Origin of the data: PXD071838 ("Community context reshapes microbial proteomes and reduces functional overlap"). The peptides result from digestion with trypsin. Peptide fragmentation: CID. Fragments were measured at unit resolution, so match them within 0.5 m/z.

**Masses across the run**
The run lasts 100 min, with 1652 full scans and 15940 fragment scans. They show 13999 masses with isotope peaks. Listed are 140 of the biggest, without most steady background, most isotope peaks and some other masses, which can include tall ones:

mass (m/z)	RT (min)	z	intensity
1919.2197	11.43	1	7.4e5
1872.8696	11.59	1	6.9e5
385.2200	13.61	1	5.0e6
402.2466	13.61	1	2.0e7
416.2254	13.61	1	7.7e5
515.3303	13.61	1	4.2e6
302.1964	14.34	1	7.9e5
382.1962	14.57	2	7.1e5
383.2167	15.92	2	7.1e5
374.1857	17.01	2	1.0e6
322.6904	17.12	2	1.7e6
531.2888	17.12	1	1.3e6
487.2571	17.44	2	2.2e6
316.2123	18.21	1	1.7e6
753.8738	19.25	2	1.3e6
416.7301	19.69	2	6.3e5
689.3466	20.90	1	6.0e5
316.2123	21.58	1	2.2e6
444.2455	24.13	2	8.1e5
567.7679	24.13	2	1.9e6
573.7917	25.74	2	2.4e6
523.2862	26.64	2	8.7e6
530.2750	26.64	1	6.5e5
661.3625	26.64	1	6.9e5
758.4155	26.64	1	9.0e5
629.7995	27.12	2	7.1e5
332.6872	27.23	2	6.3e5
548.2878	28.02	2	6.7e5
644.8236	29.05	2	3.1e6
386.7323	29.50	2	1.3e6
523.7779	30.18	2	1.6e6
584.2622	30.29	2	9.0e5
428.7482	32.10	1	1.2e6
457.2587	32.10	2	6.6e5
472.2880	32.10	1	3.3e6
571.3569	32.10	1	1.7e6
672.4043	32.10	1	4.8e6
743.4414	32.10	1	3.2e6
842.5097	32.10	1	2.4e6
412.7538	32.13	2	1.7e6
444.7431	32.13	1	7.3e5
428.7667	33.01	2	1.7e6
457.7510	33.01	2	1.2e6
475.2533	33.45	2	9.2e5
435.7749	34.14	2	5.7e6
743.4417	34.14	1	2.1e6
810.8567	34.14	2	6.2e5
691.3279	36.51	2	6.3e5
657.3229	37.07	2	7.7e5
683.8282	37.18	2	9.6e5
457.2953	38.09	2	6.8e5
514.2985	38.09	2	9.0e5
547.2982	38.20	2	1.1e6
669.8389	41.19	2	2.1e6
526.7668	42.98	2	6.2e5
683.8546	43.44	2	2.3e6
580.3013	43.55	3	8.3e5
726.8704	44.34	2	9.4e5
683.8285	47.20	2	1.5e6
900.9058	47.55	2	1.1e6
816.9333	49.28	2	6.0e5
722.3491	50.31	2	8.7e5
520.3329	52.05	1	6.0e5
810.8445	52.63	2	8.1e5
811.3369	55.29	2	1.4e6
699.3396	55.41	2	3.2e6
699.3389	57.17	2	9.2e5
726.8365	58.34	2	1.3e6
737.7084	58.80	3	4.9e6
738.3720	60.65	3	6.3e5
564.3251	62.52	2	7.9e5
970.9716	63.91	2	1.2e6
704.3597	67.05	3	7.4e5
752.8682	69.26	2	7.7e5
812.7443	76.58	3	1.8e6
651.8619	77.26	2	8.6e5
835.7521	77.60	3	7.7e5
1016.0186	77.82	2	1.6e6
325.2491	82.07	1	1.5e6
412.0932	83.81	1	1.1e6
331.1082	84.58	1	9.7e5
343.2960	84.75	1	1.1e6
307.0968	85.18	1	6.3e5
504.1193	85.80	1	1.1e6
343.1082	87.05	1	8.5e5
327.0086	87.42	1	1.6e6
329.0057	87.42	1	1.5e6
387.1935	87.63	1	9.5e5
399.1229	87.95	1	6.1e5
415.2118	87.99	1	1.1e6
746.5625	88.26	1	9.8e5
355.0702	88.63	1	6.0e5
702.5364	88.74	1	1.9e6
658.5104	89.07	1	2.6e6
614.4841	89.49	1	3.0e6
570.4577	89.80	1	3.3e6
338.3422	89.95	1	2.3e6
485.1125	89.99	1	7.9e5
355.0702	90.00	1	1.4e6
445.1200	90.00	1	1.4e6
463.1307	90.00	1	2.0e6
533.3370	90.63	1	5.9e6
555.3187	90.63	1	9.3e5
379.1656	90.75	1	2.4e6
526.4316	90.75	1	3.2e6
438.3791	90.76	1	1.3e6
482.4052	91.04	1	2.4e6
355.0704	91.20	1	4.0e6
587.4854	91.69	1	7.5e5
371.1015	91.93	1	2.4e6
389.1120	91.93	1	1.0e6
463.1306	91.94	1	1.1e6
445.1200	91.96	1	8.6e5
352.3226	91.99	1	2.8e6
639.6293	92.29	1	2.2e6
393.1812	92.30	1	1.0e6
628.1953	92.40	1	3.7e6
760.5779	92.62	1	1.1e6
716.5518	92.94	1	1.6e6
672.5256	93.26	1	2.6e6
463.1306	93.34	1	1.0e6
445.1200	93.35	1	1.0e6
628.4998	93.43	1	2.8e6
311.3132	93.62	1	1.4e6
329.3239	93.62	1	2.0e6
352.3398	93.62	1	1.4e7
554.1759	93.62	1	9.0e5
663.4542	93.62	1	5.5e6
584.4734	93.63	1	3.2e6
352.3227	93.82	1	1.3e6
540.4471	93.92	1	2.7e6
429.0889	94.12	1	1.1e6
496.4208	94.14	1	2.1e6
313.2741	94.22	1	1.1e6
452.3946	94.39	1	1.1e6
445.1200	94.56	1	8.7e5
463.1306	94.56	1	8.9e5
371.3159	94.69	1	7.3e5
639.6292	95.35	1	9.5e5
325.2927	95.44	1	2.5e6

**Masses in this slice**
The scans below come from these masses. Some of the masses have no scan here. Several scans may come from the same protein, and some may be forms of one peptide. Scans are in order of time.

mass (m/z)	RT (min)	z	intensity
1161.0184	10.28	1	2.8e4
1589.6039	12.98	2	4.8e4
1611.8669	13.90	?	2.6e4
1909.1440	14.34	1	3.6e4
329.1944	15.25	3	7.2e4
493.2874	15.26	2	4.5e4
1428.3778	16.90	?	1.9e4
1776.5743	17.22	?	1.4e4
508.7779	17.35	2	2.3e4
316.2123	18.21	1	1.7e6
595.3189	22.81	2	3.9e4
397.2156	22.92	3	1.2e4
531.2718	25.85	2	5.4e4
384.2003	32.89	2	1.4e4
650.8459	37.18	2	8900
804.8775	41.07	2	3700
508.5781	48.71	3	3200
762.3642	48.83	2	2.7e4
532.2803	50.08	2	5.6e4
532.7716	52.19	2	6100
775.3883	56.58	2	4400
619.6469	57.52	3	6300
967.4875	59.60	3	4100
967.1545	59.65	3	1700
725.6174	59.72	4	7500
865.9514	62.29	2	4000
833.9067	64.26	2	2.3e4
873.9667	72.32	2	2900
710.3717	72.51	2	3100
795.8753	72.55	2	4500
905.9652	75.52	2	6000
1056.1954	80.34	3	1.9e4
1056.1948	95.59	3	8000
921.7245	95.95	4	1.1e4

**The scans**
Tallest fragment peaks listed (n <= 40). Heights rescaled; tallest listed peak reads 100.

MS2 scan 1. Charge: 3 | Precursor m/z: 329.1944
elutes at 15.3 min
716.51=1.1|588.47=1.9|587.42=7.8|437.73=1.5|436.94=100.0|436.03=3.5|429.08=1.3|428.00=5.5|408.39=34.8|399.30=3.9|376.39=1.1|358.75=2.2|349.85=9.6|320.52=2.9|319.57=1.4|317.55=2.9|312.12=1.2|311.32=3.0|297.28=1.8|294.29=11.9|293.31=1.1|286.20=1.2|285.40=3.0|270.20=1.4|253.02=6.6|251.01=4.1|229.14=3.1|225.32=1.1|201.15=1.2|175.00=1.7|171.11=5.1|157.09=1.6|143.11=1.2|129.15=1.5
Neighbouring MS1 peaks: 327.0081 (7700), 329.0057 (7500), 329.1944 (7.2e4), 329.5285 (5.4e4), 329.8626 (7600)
Candidate peptides:
1. LGVEPNTKK (firm)
Source protein: Ig-like domain (Group 3) (SAMN02745229_03264, A0A1M6C3D4, Butyrivibrio fibrisolvens)
Matched peaks: 171.11: b2 | 294.29: y5^2+ | 349.85: y6-H2O^2+ | 358.75: y6^2+ | 399.30: b4 | 408.39: y7^2+ | 428.00: y8-H2O^2+ | 436.94: y8^2+ | 587.42: y5 | 588.47: y5 isotope

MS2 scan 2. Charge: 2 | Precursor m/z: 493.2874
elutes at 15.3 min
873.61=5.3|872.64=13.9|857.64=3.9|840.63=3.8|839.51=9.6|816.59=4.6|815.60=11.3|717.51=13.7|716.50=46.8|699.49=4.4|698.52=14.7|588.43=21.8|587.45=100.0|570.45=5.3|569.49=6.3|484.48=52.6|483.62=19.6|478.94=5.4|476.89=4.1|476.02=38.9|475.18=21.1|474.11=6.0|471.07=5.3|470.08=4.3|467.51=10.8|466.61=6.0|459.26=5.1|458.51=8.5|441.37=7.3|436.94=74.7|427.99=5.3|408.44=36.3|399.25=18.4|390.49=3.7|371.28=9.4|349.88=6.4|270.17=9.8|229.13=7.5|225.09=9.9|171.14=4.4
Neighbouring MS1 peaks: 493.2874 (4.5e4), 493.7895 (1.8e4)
The same neutral mass as scan 1, in a different charge state and at about the same time. Shared peaks include that scan's b2, b4, y5, y7^2+ and y8^2+.
Candidate peptides:
1. LGVEPNTKK (firm)
Source protein: Ig-like domain (Group 3) (SAMN02745229_03264, A0A1M6C3D4, Butyrivibrio fibrisolvens)
Matched peaks: 171.14: b2 | 270.17: b3 | 371.28: a4 | 399.25: b4 | 408.44: y7^2+ | 436.94: y8^2+ | 484.48: precursor-H2O^2+ | 569.49: y5-H2O | 587.45: y5 | 588.43: y5 isotope | 698.52: y6-H2O | 716.50: y6 | 717.51: y6 isotope | 815.60: y7 | 816.59: y7 isotope | 839.51: b8 | 840.63: b8 isotope | 872.64: y8 | 873.61: y8 isotope

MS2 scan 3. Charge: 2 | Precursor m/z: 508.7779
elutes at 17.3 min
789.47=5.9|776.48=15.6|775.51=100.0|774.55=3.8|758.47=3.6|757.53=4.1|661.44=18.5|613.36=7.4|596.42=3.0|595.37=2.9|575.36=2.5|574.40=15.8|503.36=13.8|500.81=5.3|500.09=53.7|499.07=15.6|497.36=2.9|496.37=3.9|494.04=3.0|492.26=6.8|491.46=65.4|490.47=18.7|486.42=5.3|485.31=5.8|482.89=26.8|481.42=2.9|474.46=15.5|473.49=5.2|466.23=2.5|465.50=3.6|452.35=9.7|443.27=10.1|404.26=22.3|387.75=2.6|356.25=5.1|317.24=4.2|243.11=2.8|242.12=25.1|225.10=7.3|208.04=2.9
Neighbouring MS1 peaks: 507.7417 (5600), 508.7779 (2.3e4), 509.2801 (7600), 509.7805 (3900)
Candidate peptides:
1. LQNSAVSAAR (firm)
Source protein: Acetyl-CoA carboxylase, carboxyltransferase component (SAMN02745229_02303, A0A1M5ZIK5, Butyrivibrio fibrisolvens)
Matched peaks: 225.10: b2-NH3 | 242.12: b2 | 317.24: y3 | 356.25: b3 | 404.26: y4 | 443.27: b4 | 452.35: y9^2+ | 485.31: y5-H2O | 496.37: b5-H2O | 500.09: precursor-H2O^2+ | 503.36: y5 | 574.40: y6 | 575.36: y6 isotope | 595.37: b6-H2O | 596.42: b6-NH3 | 613.36: b6 | 661.44: y7 | 757.53: y8-H2O | 775.51: y8 | 776.48: y8 isotope

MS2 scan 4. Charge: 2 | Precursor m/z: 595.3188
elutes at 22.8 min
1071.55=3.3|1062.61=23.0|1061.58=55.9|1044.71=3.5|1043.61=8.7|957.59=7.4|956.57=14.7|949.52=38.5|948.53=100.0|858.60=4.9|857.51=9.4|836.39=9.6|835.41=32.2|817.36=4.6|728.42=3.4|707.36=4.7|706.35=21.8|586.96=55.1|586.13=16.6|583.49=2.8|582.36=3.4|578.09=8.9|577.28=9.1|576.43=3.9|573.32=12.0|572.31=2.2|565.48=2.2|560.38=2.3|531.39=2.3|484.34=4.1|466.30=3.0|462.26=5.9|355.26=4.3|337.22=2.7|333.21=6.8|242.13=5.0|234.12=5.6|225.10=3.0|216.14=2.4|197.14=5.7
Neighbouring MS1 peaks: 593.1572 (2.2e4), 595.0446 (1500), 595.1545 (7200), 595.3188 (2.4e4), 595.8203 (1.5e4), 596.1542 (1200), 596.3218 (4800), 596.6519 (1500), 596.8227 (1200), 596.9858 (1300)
Candidate peptides:
1. KIIEDEEVSK (firm)
Source protein: Ig-like domain (Group 3) (SAMN02745229_03264, A0A1M6C3D4, Butyrivibrio fibrisolvens)
Matched peaks: 216.14: y2-H2O | 225.10: b2-NH3 | 234.12: y2 | 242.13: b2 | 333.21: y3 | 337.22: b3-H2O | 355.26: b3 | 462.26: y4 | 466.30: b4-H2O | 484.34: b4 | 531.39: y9^2+ | 573.32: y5-H2O | 582.36: b5-NH3 | 586.13: precursor-H2O^2+ | 706.35: y6 | 707.36: y6 isotope | 728.42: b6 | 817.36: y7-H2O | 835.41: y7 | 836.39: y7 isotope | 857.51: b7 | 858.60: b7 isotope | 948.53: y8 | 949.52: y8 isotope | 956.57: b8 | 957.59: b8 isotope | 1043.61: b9 | 1044.71: b9 isotope | 1061.58: y9 | 1062.61: y9 isotope

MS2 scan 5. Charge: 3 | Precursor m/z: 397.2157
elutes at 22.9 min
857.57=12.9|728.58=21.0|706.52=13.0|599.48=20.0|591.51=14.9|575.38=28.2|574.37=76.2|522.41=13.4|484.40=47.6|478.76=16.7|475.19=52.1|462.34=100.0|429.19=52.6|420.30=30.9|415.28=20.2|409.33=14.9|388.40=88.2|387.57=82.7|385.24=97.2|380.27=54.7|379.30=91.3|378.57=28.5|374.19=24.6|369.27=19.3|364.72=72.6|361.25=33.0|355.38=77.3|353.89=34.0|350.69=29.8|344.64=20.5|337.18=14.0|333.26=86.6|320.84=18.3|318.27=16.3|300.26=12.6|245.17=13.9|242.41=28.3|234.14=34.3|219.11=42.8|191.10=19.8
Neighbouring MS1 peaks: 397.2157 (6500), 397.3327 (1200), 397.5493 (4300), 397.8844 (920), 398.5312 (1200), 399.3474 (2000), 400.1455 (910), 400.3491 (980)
The same neutral mass as scan 4, in a different charge state and at about the same time. Recurring here: that scan's b3, b4, b6, b7, y2, y3, y4 and y6.
Candidate peptides:
1. KIIEDEEVSK (firm)
Source protein: Ig-like domain (Group 3) (SAMN02745229_03264, A0A1M6C3D4, Butyrivibrio fibrisolvens)
Matched peaks: 234.14: y2 | 242.41: b2 | 300.26: b5^2+ | 333.26: y3 | 353.89: y6^2+ | 355.38: b3 | 364.72: b6^2+ | 409.33: y7-H2O^2+ | 420.30: b7-H2O^2+ | 429.19: b7^2+ | 462.34: y4 | 475.19: y8^2+ | 478.76: b8^2+ | 484.40: b4 | 522.41: b9^2+ or y9-H2O^2+ | 591.51: y5 | 599.48: b5 | 706.52: y6 | 728.58: b6 | 857.57: b7

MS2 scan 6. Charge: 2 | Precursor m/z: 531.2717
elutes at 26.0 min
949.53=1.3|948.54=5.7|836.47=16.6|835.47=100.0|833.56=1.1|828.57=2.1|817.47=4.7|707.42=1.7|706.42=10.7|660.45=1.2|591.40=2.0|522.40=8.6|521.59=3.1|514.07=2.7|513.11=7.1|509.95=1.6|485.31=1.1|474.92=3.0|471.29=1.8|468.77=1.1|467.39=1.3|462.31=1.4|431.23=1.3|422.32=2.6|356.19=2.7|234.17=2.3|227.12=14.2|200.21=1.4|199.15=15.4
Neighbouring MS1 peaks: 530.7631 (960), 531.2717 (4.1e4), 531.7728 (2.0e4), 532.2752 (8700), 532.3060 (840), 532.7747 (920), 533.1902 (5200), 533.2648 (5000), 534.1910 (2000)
Relative to scan 4, this peptide measures about 128.09 Da lighter. Shared peaks include that scan's y2, y6, y7 and y8. Shifted by that mass: that scan's b3 to 227.12 (b2 here), b4 to 356.19 (b3 here), b8 to 828.57 (b7 here).
Candidate peptides:
1. IIEDEEVSK (firm)
Source protein: Ig-like domain (Group 3) (SAMN02745229_03264, A0A1M6C3D4, Butyrivibrio fibrisolvens)
Matched peaks: 199.15: a2 | 227.12: b2 | 234.17: y2 | 356.19: b3 | 471.29: b4 | 474.92: y8^2+ | 522.40: precursor-H2O^2+ | 591.40: y5 | 706.42: y6 | 707.42: y6 isotope | 817.47: y7-H2O | 828.57: b7 | 835.47: y7 | 836.47: y7 isotope | 948.54: y8 | 949.53: y8 isotope

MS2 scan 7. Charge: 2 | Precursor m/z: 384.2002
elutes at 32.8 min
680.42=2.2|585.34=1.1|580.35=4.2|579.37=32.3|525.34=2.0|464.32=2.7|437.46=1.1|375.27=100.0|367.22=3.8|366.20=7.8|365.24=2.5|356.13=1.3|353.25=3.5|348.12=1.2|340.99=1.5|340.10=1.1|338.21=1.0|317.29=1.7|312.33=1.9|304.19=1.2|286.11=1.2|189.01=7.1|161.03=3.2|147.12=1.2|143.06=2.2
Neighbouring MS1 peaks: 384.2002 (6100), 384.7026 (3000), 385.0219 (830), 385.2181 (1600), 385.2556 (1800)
Candidate peptides:
1. STDFGLK (firm)
Source protein: Acetyl-CoA carboxylase, carboxyltransferase component (SAMN02745229_02303, A0A1M5ZIK5, Butyrivibrio fibrisolvens)
Matched peaks: 147.12: y1 | 161.03: a2 | 189.01: b2 | 317.29: y3 | 375.27: precursor-H2O^2+ | 464.32: y4 | 579.37: y5 | 580.35: y5 isotope | 680.42: y6

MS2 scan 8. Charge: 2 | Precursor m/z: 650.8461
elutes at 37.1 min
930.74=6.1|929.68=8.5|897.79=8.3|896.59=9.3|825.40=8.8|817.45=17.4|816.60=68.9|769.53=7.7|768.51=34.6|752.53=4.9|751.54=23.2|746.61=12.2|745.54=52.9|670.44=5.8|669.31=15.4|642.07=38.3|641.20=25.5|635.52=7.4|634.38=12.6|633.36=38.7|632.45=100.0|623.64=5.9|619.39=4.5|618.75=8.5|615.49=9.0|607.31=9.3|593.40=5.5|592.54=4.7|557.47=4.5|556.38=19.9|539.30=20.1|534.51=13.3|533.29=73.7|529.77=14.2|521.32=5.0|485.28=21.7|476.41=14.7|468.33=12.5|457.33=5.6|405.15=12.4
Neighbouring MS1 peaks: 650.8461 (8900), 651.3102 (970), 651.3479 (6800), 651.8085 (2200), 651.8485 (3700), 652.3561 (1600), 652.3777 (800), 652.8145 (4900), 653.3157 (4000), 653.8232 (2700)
Candidate peptides:
1. AGENLAIVGASGGGK (firm)
Source protein: ATP-binding cassette, subfamily B (SAMN02745229_02420, A0A1M5ZM49, Butyrivibrio fibrisolvens)
Matched peaks: 457.33: a5 | 468.33: b5-NH3 | 476.41: y6 | 485.28: b5 | 533.29: y7 | 539.30: b6-NH3 | 556.38: b6 | 557.47: b6 isotope | 615.49: y14^2+ or y8-NH3 | 632.45: y8 | 633.36: y8 isotope | 642.07: precursor-H2O^2+ | 669.31: b7 | 670.44: b7 isotope | 745.54: y9 | 746.61: y9 isotope | 751.54: b8-NH3 | 752.53: b8-NH3 isotope | 768.51: b8 | 769.53: b8 isotope | 816.60: y10 | 817.45: y10 isotope | 825.40: b9 | 896.59: b10 | 929.68: y11 | 930.74: y11 isotope

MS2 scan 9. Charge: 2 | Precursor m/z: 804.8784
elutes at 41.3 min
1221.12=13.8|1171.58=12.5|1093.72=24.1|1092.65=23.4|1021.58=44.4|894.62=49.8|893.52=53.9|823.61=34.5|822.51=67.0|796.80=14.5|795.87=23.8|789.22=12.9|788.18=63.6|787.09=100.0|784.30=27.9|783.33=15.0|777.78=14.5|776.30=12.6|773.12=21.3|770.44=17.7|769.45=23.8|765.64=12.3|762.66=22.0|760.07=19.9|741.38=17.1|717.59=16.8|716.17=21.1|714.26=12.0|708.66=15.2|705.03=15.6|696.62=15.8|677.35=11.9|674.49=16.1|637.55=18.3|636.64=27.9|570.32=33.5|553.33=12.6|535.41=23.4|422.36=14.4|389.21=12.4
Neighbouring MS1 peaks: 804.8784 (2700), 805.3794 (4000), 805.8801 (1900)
Candidate peptides:
1. EDGSQAQAGETLQFK (firm)
Source protein: Small ribosomal subunit protein bS1 (SAMN05216462_0902, A0A1H3ZS78, Xylanibacter ruminicola)
Matched peaks: 389.21: b4 | 422.36: y3 | 535.41: y4 | 570.32: b6-H2O | 769.45: b8-H2O | 795.87: precursor-H2O^2+ | 822.51: y7 | 823.61: y7 isotope | 893.52: y8 | 1021.58: y9 | 1092.65: y10

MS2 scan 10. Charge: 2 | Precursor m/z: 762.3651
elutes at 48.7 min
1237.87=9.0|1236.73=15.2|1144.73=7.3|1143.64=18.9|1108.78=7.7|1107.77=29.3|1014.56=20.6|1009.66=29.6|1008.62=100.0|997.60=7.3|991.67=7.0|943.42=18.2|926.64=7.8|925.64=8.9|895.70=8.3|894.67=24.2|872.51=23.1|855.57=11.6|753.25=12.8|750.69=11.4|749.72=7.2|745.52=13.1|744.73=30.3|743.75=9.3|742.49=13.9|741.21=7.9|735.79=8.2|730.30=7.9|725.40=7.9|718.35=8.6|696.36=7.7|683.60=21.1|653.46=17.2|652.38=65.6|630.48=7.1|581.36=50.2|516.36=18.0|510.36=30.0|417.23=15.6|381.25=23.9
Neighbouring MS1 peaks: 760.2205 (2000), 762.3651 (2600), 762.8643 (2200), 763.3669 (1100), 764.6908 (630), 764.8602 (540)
Candidate peptides:
1. SAEEVNEIAAEYAK (firm)
Source protein: Acetyl-CoA carboxylase, carboxyltransferase component (SAMN02745229_02303, A0A1M5ZIK5, Butyrivibrio fibrisolvens)
Matched peaks: 381.25: y3 | 417.23: b4 | 510.36: y4 | 516.36: b5 | 581.36: y5 | 630.48: b6 | 652.38: y6 | 653.46: y6 isotope | 683.60: y12^2+ | 855.57: b8-NH3 | 872.51: b8 | 894.67: y8 | 895.70: y8 isotope | 943.42: b9 | 991.67: y9-NH3 | 997.60: b10-NH3 | 1008.62: y9 | 1009.66: y9 isotope | 1014.56: b10 | 1107.77: y10 | 1108.78: y10 isotope | 1143.64: b11 | 1144.73: b11 isotope | 1236.73: y11 | 1237.87: y11 isotope

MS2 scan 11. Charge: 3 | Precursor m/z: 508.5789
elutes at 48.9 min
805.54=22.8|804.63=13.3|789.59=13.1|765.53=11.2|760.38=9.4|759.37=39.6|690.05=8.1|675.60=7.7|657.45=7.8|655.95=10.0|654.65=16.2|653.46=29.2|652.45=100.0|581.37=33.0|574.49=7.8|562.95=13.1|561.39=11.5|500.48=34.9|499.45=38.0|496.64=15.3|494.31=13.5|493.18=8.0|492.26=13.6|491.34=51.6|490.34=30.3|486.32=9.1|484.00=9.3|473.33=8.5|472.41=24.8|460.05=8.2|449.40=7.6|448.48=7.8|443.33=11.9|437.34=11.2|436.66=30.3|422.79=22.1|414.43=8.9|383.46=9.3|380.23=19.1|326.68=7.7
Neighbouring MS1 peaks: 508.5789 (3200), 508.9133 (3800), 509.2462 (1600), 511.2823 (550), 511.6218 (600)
Candidate peptides:
1. SAEEVNEIAAEYAK (tentative)
Source protein: Acetyl-CoA carboxylase, carboxyltransferase component (SAMN02745229_02303, A0A1M5ZIK5, Butyrivibrio fibrisolvens), if the peptide is right
Matched peaks: 326.68: y6^2+ | 380.23: b7^2+ | 383.46: y7^2+ | 436.66: b8^2+ | 472.41: b9^2+ | 581.37: y5 | 652.45: y6 | 653.46: y6 isotope | 759.37: b7 | 760.38: b7 isotope | 765.53: y7

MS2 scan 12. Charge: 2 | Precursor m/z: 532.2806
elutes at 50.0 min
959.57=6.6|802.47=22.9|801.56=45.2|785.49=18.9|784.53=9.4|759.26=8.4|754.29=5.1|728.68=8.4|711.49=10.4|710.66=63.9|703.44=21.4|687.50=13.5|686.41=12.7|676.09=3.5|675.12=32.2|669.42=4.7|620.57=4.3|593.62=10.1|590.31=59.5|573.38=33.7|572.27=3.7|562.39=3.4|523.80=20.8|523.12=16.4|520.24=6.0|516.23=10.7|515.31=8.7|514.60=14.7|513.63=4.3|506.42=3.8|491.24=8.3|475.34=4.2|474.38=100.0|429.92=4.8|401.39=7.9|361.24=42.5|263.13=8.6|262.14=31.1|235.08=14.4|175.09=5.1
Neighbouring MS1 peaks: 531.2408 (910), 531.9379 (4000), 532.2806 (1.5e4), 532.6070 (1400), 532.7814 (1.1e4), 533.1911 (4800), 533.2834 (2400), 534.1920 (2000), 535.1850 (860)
Candidate peptides:
1. DFNNVLVSR (firm)
Source protein: Ig-like domain (Group 3) (SAMN02745229_03264, A0A1M6C3D4, Butyrivibrio fibrisolvens)
Matched peaks: 175.09: y1 | 235.08: a2 | 262.14: y2 | 263.13: b2 | 361.24: y3 | 401.39: y7^2+ | 474.38: y4 | 475.34: y4 isotope | 491.24: b4 | 523.12: precursor-H2O^2+ | 562.39: a5 | 572.27: b5-H2O | 573.38: y5 | 590.31: b5 | 669.42: y6-H2O | 686.41: b6-NH3 | 687.50: y6 | 703.44: b6 | 784.53: b7-H2O or y7-NH3 | 785.49: b7-NH3 | 801.56: y7 | 802.47: b7

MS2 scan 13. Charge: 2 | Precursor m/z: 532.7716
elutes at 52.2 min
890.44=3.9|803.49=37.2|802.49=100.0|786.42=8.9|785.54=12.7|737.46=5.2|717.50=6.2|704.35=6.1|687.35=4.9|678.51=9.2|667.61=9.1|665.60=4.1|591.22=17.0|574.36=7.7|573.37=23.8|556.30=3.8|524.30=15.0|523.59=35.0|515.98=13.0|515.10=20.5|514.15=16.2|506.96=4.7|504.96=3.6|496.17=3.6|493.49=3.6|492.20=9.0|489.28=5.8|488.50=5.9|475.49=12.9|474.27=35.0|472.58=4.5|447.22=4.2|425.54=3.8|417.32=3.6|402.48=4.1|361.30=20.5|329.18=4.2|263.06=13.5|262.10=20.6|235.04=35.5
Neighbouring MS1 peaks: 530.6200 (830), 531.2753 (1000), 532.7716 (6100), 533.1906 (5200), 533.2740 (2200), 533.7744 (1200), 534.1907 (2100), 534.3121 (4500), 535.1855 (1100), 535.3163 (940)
Relative to scan 12, this peptide measures about 0.98 Da heavier. Recurring here: scan 12's b2, y2, y3, y4 and y5.
Candidate peptides:
1. DFN[Deamidated]NVLVSR (good)
2. DFNN[Deamidated]VLVSR (speculative)
Source protein: Ig-like domain (Group 3) (SAMN02745229_03264, A0A1M6C3D4, Butyrivibrio fibrisolvens)
Matched peaks under the best match: 235.04: a2 | 262.10: y2 | 263.06: b2 | 361.30: y3 | 474.27: y4 | 492.20: b4 | 523.59: precursor-H2O^2+ | 556.30: y5-NH3 | 573.37: y5 | 591.22: b5 | 704.35: b6 | 785.54: b7-H2O or y7-NH3 | 802.49: y7 | 890.44: b8

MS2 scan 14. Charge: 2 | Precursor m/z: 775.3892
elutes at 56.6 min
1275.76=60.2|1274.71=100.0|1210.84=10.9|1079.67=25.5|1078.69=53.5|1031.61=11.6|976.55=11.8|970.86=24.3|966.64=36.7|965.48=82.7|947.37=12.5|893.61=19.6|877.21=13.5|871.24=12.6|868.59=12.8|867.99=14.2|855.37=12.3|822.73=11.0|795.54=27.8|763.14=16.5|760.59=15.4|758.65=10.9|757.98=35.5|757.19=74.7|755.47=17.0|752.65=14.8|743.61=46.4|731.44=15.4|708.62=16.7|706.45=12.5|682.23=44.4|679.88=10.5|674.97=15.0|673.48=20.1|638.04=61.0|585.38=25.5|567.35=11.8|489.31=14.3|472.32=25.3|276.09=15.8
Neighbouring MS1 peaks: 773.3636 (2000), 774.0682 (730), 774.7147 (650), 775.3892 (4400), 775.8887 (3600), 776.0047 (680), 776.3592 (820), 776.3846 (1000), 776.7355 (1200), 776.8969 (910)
Candidate peptides:
1. M[Oxidation]GAPVIGLIDSTGM[Oxidation]R (firm)
Source protein: Acetyl-CoA carboxylase, carboxyltransferase component (SAMN02745229_02303, A0A1M5ZIK5, Butyrivibrio fibrisolvens)
Matched peaks: 276.09: b3 | 472.32: b5 | 567.35: y5 or b6-H2O | 585.38: b6 | 638.04: y12^2+ | 673.48: y13^2+ | 682.23: y6 | 755.47: b8 | 795.54: y7 | 868.59: b9 | 965.48: y9 | 966.64: y9 isotope | 1078.69: y10 | 1079.67: y10 isotope | 1274.71: y12 | 1275.76: y12 isotope

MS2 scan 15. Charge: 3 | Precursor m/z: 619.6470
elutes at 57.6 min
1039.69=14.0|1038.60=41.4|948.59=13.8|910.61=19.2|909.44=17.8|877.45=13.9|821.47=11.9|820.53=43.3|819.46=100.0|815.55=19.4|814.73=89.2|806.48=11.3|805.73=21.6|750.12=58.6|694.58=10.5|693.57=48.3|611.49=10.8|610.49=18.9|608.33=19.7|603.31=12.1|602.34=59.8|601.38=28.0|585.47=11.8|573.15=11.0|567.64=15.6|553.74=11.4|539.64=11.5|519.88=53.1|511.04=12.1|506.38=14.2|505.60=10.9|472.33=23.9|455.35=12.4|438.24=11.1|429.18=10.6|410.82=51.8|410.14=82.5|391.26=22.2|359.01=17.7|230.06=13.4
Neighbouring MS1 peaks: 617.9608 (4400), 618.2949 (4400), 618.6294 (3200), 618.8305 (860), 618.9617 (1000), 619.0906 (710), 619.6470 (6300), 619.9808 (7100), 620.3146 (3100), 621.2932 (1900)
Candidate peptides:
1. NDEIKPLVEPDTDPFK (good)
Source protein: Ig-like domain (Group 3) (SAMN02745229_03264, A0A1M6C3D4, Butyrivibrio fibrisolvens)
Matched peaks: 230.06: b2 | 359.01: b3 | 391.26: y3 | 410.14: y7^2+ | 455.35: b8^2+ or b4-NH3 | 472.33: b4 | 506.38: y4 | 511.04: b9-H2O^2+ | 519.88: b9^2+ | 693.57: y12^2+ | 750.12: y13^2+ | 814.73: y14^2+ | 819.46: y7 | 820.53: y7 isotope | 909.44: b8 | 948.59: y8 | 1038.60: b9 | 1039.69: b9 isotope

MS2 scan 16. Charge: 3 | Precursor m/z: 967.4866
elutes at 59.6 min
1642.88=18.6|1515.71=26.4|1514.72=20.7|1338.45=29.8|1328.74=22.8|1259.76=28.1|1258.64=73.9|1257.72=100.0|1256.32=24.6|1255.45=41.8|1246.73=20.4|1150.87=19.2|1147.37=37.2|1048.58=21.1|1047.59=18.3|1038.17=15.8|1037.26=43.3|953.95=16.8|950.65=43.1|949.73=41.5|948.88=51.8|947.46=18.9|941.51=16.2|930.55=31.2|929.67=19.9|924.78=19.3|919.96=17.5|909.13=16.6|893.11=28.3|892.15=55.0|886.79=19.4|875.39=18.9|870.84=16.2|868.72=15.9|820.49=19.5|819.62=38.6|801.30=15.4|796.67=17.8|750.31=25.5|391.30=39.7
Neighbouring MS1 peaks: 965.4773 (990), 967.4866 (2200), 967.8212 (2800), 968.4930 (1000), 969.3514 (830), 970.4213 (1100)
Candidate peptides:
1. IIEDEEVSKNDEIKPLVEPDTDPFK selected as M+1 (tentative)
2. IIEDEEVSKN[Deamidated]DEIKPLVEPDTDPFK (speculative)
Source protein: Ig-like domain (Group 3) (SAMN02745229_03264, A0A1M6C3D4, Butyrivibrio fibrisolvens)
Matched peaks under the best match: 391.30: y3 | 750.31: y13^2+ | 801.30: y7-H2O | 819.62: y7 | 820.49: y7 isotope | 870.84: b15^2+ | 892.15: y23^3+ | 919.96: y16-H2O^2+ | 1047.59: y9 | 1147.37: b20^2+ | 1150.87: y20^2+ | 1255.45: b22^2+ | 1257.72: y11 | 1258.64: y11 isotope | 1514.72: b13 | 1642.88: b14

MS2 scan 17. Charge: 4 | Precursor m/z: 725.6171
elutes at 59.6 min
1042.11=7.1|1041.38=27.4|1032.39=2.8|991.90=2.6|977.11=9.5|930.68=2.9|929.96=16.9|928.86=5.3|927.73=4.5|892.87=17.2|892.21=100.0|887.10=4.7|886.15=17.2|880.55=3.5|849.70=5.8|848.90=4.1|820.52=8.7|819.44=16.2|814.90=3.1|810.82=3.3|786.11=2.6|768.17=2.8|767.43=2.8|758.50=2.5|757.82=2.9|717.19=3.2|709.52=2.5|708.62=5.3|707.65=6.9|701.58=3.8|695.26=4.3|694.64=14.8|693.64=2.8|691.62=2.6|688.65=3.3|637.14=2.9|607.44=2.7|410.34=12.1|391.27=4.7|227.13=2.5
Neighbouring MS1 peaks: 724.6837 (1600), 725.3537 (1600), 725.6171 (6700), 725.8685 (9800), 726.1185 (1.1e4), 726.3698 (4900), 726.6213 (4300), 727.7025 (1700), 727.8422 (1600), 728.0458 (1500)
Against scan 15, this peptide measures about 1042.52 Da heavier. Shared peaks include scan 15's y3, y7, y7^2+ and y12^2+. Moved by the same mass, divided by the ion's charge: scan 15's b9^2+ to 1041.38 (b18^2+ here).
Candidate peptides:
1. IIEDEEVSKNDEIKPLVEPDTDPFK (firm)
Source protein: Ig-like domain (Group 3) (SAMN02745229_03264, A0A1M6C3D4, Butyrivibrio fibrisolvens)
Matched peaks: 227.13: b2 | 391.27: y3 | 410.34: y7^2+ | 607.44: y5 | 693.64: y12^2+ | 694.64: b18^3+ | 757.82: b13^2+ | 819.44: y7 | 820.52: y7 isotope | 886.15: y23-H2O^3+ or y23-NH3^3+ | 892.21: y23^3+ | 1041.38: b18^2+

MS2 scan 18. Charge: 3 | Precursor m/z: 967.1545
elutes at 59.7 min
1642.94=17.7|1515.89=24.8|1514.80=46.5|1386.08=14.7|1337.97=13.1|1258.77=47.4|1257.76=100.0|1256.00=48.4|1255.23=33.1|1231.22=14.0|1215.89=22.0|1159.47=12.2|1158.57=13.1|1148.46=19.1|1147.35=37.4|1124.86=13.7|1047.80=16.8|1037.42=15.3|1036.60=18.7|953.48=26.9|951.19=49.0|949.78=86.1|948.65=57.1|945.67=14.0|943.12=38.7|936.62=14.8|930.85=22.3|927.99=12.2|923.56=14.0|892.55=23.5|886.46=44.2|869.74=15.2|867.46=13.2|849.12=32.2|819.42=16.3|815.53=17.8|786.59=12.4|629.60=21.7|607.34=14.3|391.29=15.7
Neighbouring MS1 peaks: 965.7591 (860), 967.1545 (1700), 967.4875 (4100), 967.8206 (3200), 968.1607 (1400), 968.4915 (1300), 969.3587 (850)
Same neutral mass as scan 17, in a different charge state and at about the same time. The peaks in common include scan 17's y3, y5 and y7.
Candidate peptides:
1. IIEDEEVSKNDEIKPLVEPDTDPFK (good)
Source protein: Ig-like domain (Group 3) (SAMN02745229_03264, A0A1M6C3D4, Butyrivibrio fibrisolvens)
Matched peaks: 391.29: y3 | 607.34: y5 | 629.60: y11^2+ | 819.42: y7 | 849.12: y22^3+ | 869.74: b23^3+ | 948.65: y8 | 1036.60: y18^2+ | 1047.80: y9 | 1147.35: b20^2+ | 1255.23: b22^2+ | 1257.76: y11 | 1258.77: y11 isotope | 1514.80: b13 | 1515.89: b13 isotope | 1642.94: b14

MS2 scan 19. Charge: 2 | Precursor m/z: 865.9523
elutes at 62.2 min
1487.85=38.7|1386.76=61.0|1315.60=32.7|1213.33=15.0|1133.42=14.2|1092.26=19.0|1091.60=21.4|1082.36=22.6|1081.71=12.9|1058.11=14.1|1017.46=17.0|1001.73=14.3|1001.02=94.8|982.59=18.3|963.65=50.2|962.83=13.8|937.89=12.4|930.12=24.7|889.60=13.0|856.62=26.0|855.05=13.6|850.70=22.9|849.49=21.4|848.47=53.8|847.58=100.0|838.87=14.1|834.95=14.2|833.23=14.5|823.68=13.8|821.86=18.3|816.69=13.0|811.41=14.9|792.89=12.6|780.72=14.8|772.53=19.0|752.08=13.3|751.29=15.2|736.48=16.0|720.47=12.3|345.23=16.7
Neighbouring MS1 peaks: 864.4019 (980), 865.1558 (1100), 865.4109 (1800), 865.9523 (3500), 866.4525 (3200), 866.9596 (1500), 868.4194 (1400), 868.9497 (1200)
Candidate peptides:
1. GAVVALEENVEGFATPK (firm)
Source protein: Small ribosomal subunit protein bS1 (SAMN05216462_0902, A0A1H3ZS78, Xylanibacter ruminicola)
Matched peaks: 345.23: y3 | 848.47: y8 | 849.49: y8 isotope | 982.59: b10 | 1091.60: y10 | 1315.60: b13 | 1386.76: b14 | 1487.85: b15

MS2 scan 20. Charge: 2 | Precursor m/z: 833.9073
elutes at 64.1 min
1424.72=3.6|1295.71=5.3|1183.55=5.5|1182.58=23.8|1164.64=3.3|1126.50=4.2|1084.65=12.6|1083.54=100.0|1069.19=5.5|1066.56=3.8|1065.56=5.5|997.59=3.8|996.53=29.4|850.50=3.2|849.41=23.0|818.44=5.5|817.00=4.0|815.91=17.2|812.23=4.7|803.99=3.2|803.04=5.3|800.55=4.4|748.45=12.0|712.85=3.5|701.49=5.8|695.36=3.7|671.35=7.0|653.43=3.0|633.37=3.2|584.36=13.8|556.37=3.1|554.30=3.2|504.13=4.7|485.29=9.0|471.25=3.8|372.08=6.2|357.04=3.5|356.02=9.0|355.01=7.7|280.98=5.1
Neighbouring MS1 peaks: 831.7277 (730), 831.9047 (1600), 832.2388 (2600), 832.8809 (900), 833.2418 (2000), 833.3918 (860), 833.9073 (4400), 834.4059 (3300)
Candidate peptides:
1. LEELVSFTDEDIEK (firm)
Source protein: Ig-like domain (Group 3) (SAMN02745229_03264, A0A1M6C3D4, Butyrivibrio fibrisolvens)
Matched peaks: 372.08: b3 | 485.29: b4 | 556.37: a5 | 584.36: b5 | 633.37: y5 | 653.43: b6-H2O | 671.35: b6 | 712.85: y12^2+ | 748.45: y6 | 800.55: b7-H2O | 818.44: b7 | 849.41: y7 | 850.50: y7 isotope | 996.53: y8 | 997.59: y8 isotope | 1065.56: y9-H2O | 1083.54: y9 | 1084.65: y9 isotope | 1164.64: y10-H2O | 1182.58: y10 | 1183.55: y10 isotope | 1295.71: y11 | 1424.72: y12

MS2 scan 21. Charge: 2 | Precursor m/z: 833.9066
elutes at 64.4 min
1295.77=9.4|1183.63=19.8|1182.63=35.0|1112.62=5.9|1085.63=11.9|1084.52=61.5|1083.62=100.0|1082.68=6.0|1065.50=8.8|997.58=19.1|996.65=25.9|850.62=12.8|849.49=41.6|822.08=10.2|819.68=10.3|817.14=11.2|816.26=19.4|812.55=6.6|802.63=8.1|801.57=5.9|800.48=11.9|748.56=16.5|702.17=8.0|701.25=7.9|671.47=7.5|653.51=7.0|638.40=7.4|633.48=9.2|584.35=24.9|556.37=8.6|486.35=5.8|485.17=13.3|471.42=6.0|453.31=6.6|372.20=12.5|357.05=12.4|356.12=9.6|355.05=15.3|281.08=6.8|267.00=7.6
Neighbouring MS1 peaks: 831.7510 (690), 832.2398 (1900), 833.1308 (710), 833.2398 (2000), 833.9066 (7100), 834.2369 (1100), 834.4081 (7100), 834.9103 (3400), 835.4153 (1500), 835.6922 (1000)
Same precursor as scan 20 and at about the same time. The peaks in common include scan 20's b6, y5, y6, y7, y8, y9, y10 and y11.
Candidate peptides:
1. LEELVSFTDEDIEK (firm)
Source protein: Ig-like domain (Group 3) (SAMN02745229_03264, A0A1M6C3D4, Butyrivibrio fibrisolvens)
Matched peaks: 372.20: b3 | 485.17: b4 | 556.37: a5 | 584.35: b5 | 633.48: y5 | 653.51: b6-H2O | 671.47: b6 | 748.56: y6 | 800.48: b7-H2O | 801.57: b7-H2O isotope | 849.49: y7 | 850.62: y7 isotope | 996.65: y8 | 997.58: y8 isotope | 1065.50: y9-H2O | 1083.62: y9 | 1084.52: y9 isotope | 1182.63: y10 | 1183.63: y10 isotope | 1295.77: y11

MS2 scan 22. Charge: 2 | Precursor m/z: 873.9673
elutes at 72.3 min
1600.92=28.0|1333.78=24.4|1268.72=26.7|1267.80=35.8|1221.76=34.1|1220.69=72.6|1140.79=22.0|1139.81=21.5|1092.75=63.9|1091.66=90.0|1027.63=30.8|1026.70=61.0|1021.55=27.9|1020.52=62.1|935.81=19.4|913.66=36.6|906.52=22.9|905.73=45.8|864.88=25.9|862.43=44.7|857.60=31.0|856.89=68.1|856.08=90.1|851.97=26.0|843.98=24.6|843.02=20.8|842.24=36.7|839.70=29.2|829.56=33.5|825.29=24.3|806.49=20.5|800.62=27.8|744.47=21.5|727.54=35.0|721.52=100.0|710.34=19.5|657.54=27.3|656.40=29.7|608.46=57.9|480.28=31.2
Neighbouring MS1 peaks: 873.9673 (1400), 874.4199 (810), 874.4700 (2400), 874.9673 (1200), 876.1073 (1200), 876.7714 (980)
Candidate peptides:
1. VNEALEADAIIQGYIK (firm)
Source protein: Small ribosomal subunit protein bS1 (SAMN05216462_0902, A0A1H3ZS78, Xylanibacter ruminicola)
Matched peaks: 480.28: y4 | 608.46: y5 | 656.40: b6 | 710.34: b7-NH3 | 721.52: y6 | 727.54: b7 | 842.24: b8 | 864.88: precursor-H2O^2+ | 905.73: y8 | 913.66: b9 | 1020.52: y9 | 1021.55: y9 isotope | 1026.70: b10 | 1027.63: b10 isotope | 1091.66: y10 | 1092.75: y10 isotope | 1139.81: b11 | 1220.69: y11 | 1221.76: y11 isotope | 1267.80: b12 | 1268.72: b12 isotope | 1333.78: y12 | 1600.92: b15

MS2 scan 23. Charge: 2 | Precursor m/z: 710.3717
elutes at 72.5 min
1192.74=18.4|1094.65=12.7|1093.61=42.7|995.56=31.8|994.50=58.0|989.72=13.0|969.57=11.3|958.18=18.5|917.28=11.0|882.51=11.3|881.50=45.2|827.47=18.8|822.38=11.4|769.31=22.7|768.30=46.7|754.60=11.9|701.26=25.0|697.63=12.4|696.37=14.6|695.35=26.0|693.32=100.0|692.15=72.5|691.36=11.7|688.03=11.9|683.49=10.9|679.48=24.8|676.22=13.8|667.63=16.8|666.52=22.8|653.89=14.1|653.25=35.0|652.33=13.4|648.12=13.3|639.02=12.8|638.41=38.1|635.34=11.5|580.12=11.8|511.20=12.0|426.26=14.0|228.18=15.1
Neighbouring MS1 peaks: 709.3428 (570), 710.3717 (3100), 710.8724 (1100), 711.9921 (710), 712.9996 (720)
Candidate peptides:
1. INVVILDFDDEK (firm)
Source protein: Small ribosomal subunit protein bS1 (SAMN05216462_0902, A0A1H3ZS78, Xylanibacter ruminicola)
Matched peaks: 228.18: b2 | 426.26: b4 | 635.34: y5-H2O or b6-NH3 | 652.33: b6 | 653.25: y5 | 653.89: y11^2+ | 701.26: precursor-H2O^2+ | 768.30: y6 | 769.31: y6 isotope | 881.50: y7 | 882.51: y7 isotope | 994.50: y8 | 995.56: y8 isotope | 1093.61: y9 | 1094.65: y9 isotope | 1192.74: y10

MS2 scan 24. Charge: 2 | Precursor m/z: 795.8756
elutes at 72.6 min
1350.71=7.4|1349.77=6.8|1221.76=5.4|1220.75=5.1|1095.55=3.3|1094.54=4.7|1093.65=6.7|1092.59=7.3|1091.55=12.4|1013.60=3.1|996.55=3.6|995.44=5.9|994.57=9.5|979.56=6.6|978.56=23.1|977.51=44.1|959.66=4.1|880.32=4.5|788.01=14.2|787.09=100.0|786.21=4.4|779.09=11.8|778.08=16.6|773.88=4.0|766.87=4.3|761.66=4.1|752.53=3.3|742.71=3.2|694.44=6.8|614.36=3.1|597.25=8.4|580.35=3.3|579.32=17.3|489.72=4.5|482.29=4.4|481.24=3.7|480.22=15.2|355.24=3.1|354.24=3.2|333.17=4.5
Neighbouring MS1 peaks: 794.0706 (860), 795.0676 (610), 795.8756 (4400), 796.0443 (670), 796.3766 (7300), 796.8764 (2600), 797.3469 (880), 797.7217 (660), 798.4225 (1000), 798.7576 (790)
Candidate peptides:
1. QLEENPWDVFEGK (firm)
Source protein: Small ribosomal subunit protein bS1 (SAMN05216462_0902, A0A1H3ZS78, Xylanibacter ruminicola)
Matched peaks: 333.17: y3 | 354.24: b3-NH3 | 480.22: y4 | 481.24: y4 isotope | 482.29: b4-H2O | 579.32: y5 | 580.35: y5 isotope | 597.25: b5-NH3 | 614.36: b5 | 787.09: precursor-H2O^2+ | 959.66: y8-H2O | 977.51: y8 | 978.56: y8 isotope | 994.57: b8-H2O | 1091.55: y9 | 1092.59: y9 isotope | 1220.75: y10 | 1349.77: y11

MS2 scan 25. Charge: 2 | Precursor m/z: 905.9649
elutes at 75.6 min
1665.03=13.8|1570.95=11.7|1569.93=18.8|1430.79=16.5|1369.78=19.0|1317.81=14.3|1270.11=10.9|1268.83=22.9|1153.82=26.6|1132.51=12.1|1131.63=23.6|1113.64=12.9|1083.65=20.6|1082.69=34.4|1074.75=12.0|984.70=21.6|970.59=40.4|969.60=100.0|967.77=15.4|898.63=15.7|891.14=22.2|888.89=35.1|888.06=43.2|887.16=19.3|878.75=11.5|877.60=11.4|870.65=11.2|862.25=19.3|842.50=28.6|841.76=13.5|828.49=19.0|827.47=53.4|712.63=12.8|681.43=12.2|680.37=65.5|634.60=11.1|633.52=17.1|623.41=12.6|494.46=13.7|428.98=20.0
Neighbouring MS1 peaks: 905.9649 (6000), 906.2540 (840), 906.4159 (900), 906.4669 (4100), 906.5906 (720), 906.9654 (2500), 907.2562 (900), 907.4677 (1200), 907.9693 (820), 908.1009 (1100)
Candidate peptides:
1. LQEATDALAAFGEIYAK (firm)
Source protein: Acetyl-CoA carboxylase, carboxyltransferase component (SAMN02745229_02303, A0A1M5ZIK5, Butyrivibrio fibrisolvens)
Matched peaks: 494.46: y4 | 623.41: y5 | 680.37: y6 | 681.43: y6 isotope | 827.47: y7 | 828.49: y7 isotope | 842.50: b8 | 898.63: y8 | 969.60: y9 | 970.59: y9 isotope | 984.70: b10 | 1082.69: y10 | 1083.65: y10 isotope | 1113.64: b11-H2O | 1131.63: b11 | 1132.51: b11 isotope | 1153.82: y11 | 1268.83: y12 | 1317.81: b13 | 1369.78: y13 | 1430.79: b14 | 1569.93: y15 | 1570.95: y15 isotope | 1665.03: b16

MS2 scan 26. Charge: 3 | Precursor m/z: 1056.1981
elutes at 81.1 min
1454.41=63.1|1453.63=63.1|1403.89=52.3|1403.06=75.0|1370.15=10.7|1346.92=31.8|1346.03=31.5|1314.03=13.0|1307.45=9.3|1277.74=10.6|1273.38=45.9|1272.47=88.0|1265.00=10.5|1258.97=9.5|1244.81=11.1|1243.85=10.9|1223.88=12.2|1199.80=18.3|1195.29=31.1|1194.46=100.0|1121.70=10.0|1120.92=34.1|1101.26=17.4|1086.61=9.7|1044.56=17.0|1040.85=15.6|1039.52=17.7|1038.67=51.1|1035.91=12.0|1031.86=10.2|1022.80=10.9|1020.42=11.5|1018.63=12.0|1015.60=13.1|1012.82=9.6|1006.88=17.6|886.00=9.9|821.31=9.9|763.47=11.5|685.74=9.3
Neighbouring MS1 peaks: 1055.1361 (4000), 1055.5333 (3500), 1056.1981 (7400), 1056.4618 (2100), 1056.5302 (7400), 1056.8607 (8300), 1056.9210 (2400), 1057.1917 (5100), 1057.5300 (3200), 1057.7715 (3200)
Candidate peptides:
1. NFTNFGVFVELEEGVDGLIHISDLSWTK (good)
Source protein: Small ribosomal subunit protein bS1 (SAMN05216462_0902, A0A1H3ZS78, Xylanibacter ruminicola)
Matched peaks: 821.31: y15^2+ | 1006.88: y18^2+ | 1086.61: y9 | 1120.92: y20^2+ | 1194.46: y21^2+ | 1199.80: y10 | 1243.85: y22^2+ | 1272.47: y23^2+ | 1346.03: y24^2+ | 1403.06: y25^2+ | 1453.63: y26^2+

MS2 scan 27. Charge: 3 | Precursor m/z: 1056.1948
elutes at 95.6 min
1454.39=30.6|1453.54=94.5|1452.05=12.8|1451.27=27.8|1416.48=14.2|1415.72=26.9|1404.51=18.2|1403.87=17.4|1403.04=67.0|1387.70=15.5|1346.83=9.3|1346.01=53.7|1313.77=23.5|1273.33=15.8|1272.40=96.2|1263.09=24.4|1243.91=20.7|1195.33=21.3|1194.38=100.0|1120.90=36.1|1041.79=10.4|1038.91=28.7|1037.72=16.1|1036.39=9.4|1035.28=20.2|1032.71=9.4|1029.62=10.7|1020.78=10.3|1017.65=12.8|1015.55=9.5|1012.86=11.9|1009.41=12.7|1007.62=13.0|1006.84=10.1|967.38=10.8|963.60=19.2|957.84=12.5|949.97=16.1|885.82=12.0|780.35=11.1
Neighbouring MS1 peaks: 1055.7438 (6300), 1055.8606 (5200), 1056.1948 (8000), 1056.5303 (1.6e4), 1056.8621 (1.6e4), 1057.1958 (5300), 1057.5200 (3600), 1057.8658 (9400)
Same precursor as scan 26, but 14 min later. The peaks in common include that scan's y18^2+, y20^2+, y21^2+, y22^2+, y23^2+, y24^2+, y25^2+ and y26^2+.
Candidate peptides:
1. NFTNFGVFVELEEGVDGLIHISDLSWTK (good)
Source protein: Small ribosomal subunit protein bS1 (SAMN05216462_0902, A0A1H3ZS78, Xylanibacter ruminicola)
Matched peaks: 780.35: b7 | 885.82: y16^2+ | 949.97: y17^2+ | 1006.84: y18^2+ | 1009.41: b9-NH3 | 1120.90: y20^2+ | 1194.38: y21^2+ | 1243.91: y22^2+ | 1272.40: y23^2+ | 1346.01: y24^2+ | 1403.04: y25^2+ | 1451.27: b26-H2O^2+ | 1453.54: y26^2+

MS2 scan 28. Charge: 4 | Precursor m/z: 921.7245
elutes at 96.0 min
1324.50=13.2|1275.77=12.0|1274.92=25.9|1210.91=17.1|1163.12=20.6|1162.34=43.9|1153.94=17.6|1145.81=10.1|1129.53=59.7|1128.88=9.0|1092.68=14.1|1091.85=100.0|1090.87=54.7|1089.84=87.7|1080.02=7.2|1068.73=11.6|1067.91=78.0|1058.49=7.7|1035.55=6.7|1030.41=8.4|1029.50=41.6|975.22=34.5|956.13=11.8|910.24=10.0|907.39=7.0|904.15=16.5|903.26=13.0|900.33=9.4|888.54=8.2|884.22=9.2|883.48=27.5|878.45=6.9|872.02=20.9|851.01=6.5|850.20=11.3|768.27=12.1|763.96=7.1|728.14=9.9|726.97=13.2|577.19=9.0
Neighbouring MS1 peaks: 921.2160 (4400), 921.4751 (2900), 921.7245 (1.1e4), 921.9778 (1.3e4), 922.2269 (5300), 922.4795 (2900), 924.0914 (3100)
Candidate peptides:
1. VVVIADYGAFVEIQPGVEGLIHVSEM[Oxidation]SWSQHLR selected as M+2 (fair)
2. VVVIADYGAFVEIQ[Deamidated]PGVEGLIHVSEM[Oxidation]SWSQHLR selected as M+1 (speculative)
3. VVVIADYGAFVEIQPGVEGLIHVSEM[Oxidation]SWSQ[Deamidated]HLR selected as M+1 (speculative)
Source protein: Small ribosomal subunit protein bS1 (SAMN05216462_0902, A0A1H3ZS78, Xylanibacter ruminicola)
Matched peaks under the best match: 726.97: y19^3+ | 850.20: y22^3+ | 883.48: y23^3+ | 888.54: b9 | 956.13: y25^3+ | 975.22: y26^3+ | 1029.50: b20^2+ or y27^3+ | 1035.55: b10 | 1067.91: y28^3+ | 1089.84: y19^2+ | 1153.94: y20^2+ or b22^2+ | 1162.34: y31^3+ | 1274.92: y22^2+ | 1324.50: y23^2+

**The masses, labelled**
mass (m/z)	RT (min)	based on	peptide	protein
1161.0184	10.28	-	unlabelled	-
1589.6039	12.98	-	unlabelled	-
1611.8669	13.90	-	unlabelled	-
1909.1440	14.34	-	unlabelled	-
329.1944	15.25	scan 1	LGVEPNTKK	Ig-like domain (Group 3) (A0A1M6C3D4)
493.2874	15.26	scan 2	LGVEPNTKK	Ig-like domain (Group 3) (A0A1M6C3D4)
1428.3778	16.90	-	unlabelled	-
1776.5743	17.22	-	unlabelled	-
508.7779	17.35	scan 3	LQNSAVSAAR	Acetyl-CoA carboxylase, carboxyltransferase component (A0A1M5ZIK5)
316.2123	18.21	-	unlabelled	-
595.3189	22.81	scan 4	KIIEDEEVSK	Ig-like domain (Group 3) (A0A1M6C3D4)
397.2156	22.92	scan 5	KIIEDEEVSK	Ig-like domain (Group 3) (A0A1M6C3D4)
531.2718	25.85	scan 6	IIEDEEVSK	Ig-like domain (Group 3) (A0A1M6C3D4)
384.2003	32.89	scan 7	STDFGLK	Acetyl-CoA carboxylase, carboxyltransferase component (A0A1M5ZIK5)
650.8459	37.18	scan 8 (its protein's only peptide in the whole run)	AGENLAIVGASGGGK	ATP-binding cassette, subfamily B (A0A1M5ZM49) (rests on one peptide)
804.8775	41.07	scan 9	EDGSQAQAGETLQFK	Small ribosomal subunit protein bS1 (A0A1H3ZS78)
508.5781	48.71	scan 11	SAEEVNEIAAEYAK (uncertain)	Acetyl-CoA carboxylase, carboxyltransferase component (A0A1M5ZIK5), if the peptide is right
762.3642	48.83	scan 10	SAEEVNEIAAEYAK	Acetyl-CoA carboxylase, carboxyltransferase component (A0A1M5ZIK5)
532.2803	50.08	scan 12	DFNNVLVSR	Ig-like domain (Group 3) (A0A1M6C3D4)
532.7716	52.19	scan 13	DFN[Deamidated]NVLVSR (site uncertain)	Ig-like domain (Group 3) (A0A1M6C3D4)
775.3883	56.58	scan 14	M[Oxidation]GAPVIGLIDSTGM[Oxidation]R	Acetyl-CoA carboxylase, carboxyltransferase component (A0A1M5ZIK5)
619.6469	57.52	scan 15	NDEIKPLVEPDTDPFK	Ig-like domain (Group 3) (A0A1M6C3D4)
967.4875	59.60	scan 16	IIEDEEVSKNDEIKPLVEPDTDPFK selected as M+1 (uncertain)	Ig-like domain (Group 3) (A0A1M6C3D4)
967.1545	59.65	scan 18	IIEDEEVSKNDEIKPLVEPDTDPFK	Ig-like domain (Group 3) (A0A1M6C3D4)
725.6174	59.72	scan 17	IIEDEEVSKNDEIKPLVEPDTDPFK	Ig-like domain (Group 3) (A0A1M6C3D4)
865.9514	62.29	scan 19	GAVVALEENVEGFATPK	Small ribosomal subunit protein bS1 (A0A1H3ZS78)
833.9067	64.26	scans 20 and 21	LEELVSFTDEDIEK	Ig-like domain (Group 3) (A0A1M6C3D4)
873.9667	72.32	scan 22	VNEALEADAIIQGYIK	Small ribosomal subunit protein bS1 (A0A1H3ZS78)
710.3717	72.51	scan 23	INVVILDFDDEK	Small ribosomal subunit protein bS1 (A0A1H3ZS78)
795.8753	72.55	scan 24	QLEENPWDVFEGK	Small ribosomal subunit protein bS1 (A0A1H3ZS78)
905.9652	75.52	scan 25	LQEATDALAAFGEIYAK	Acetyl-CoA carboxylase, carboxyltransferase component (A0A1M5ZIK5)
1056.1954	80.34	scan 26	NFTNFGVFVELEEGVDGLIHISDLSWTK	Small ribosomal subunit protein bS1 (A0A1H3ZS78)
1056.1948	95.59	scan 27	NFTNFGVFVELEEGVDGLIHISDLSWTK	Small ribosomal subunit protein bS1 (A0A1H3ZS78)
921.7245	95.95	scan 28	VVVIADYGAFVEIQPGVEGLIHVSEM[Oxidation]SWSQHLR selected as M+2 (uncertain)	Small ribosomal subunit protein bS1 (A0A1H3ZS78)

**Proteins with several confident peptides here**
- Scans 1, 2, 4, 5, 6, 12, 13, 15, 16, 17, 18, 20 and 21: 7 peptides of Ig-like domain (Group 3) (SAMN02745229_03264, A0A1M6C3D4, Butyrivibrio fibrisolvens). These scans cover residues 1299-1312, 1345-1353, 1357-1382 and 1410-1418 of its 1418 residues.
- Scans 3, 7, 10, 14 and 25: 5 peptides of Acetyl-CoA carboxylase, carboxyltransferase component (SAMN02745229_02303, A0A1M5ZIK5, Butyrivibrio fibrisolvens). These scans cover residues 31-37, 90-121 and 411-434 of its 473 residues. Scan 11 may belong here too.
- Scans 9, 19, 22, 23, 24, 26, 27 and 28: 7 peptides of Small ribosomal subunit protein bS1 (SAMN05216462_0902, A0A1H3ZS78, Xylanibacter ruminicola). These scans cover residues 120-135, 263-274, 306-338, 395-422, 457-469, 487-503 and 508-522 of its 592 residues.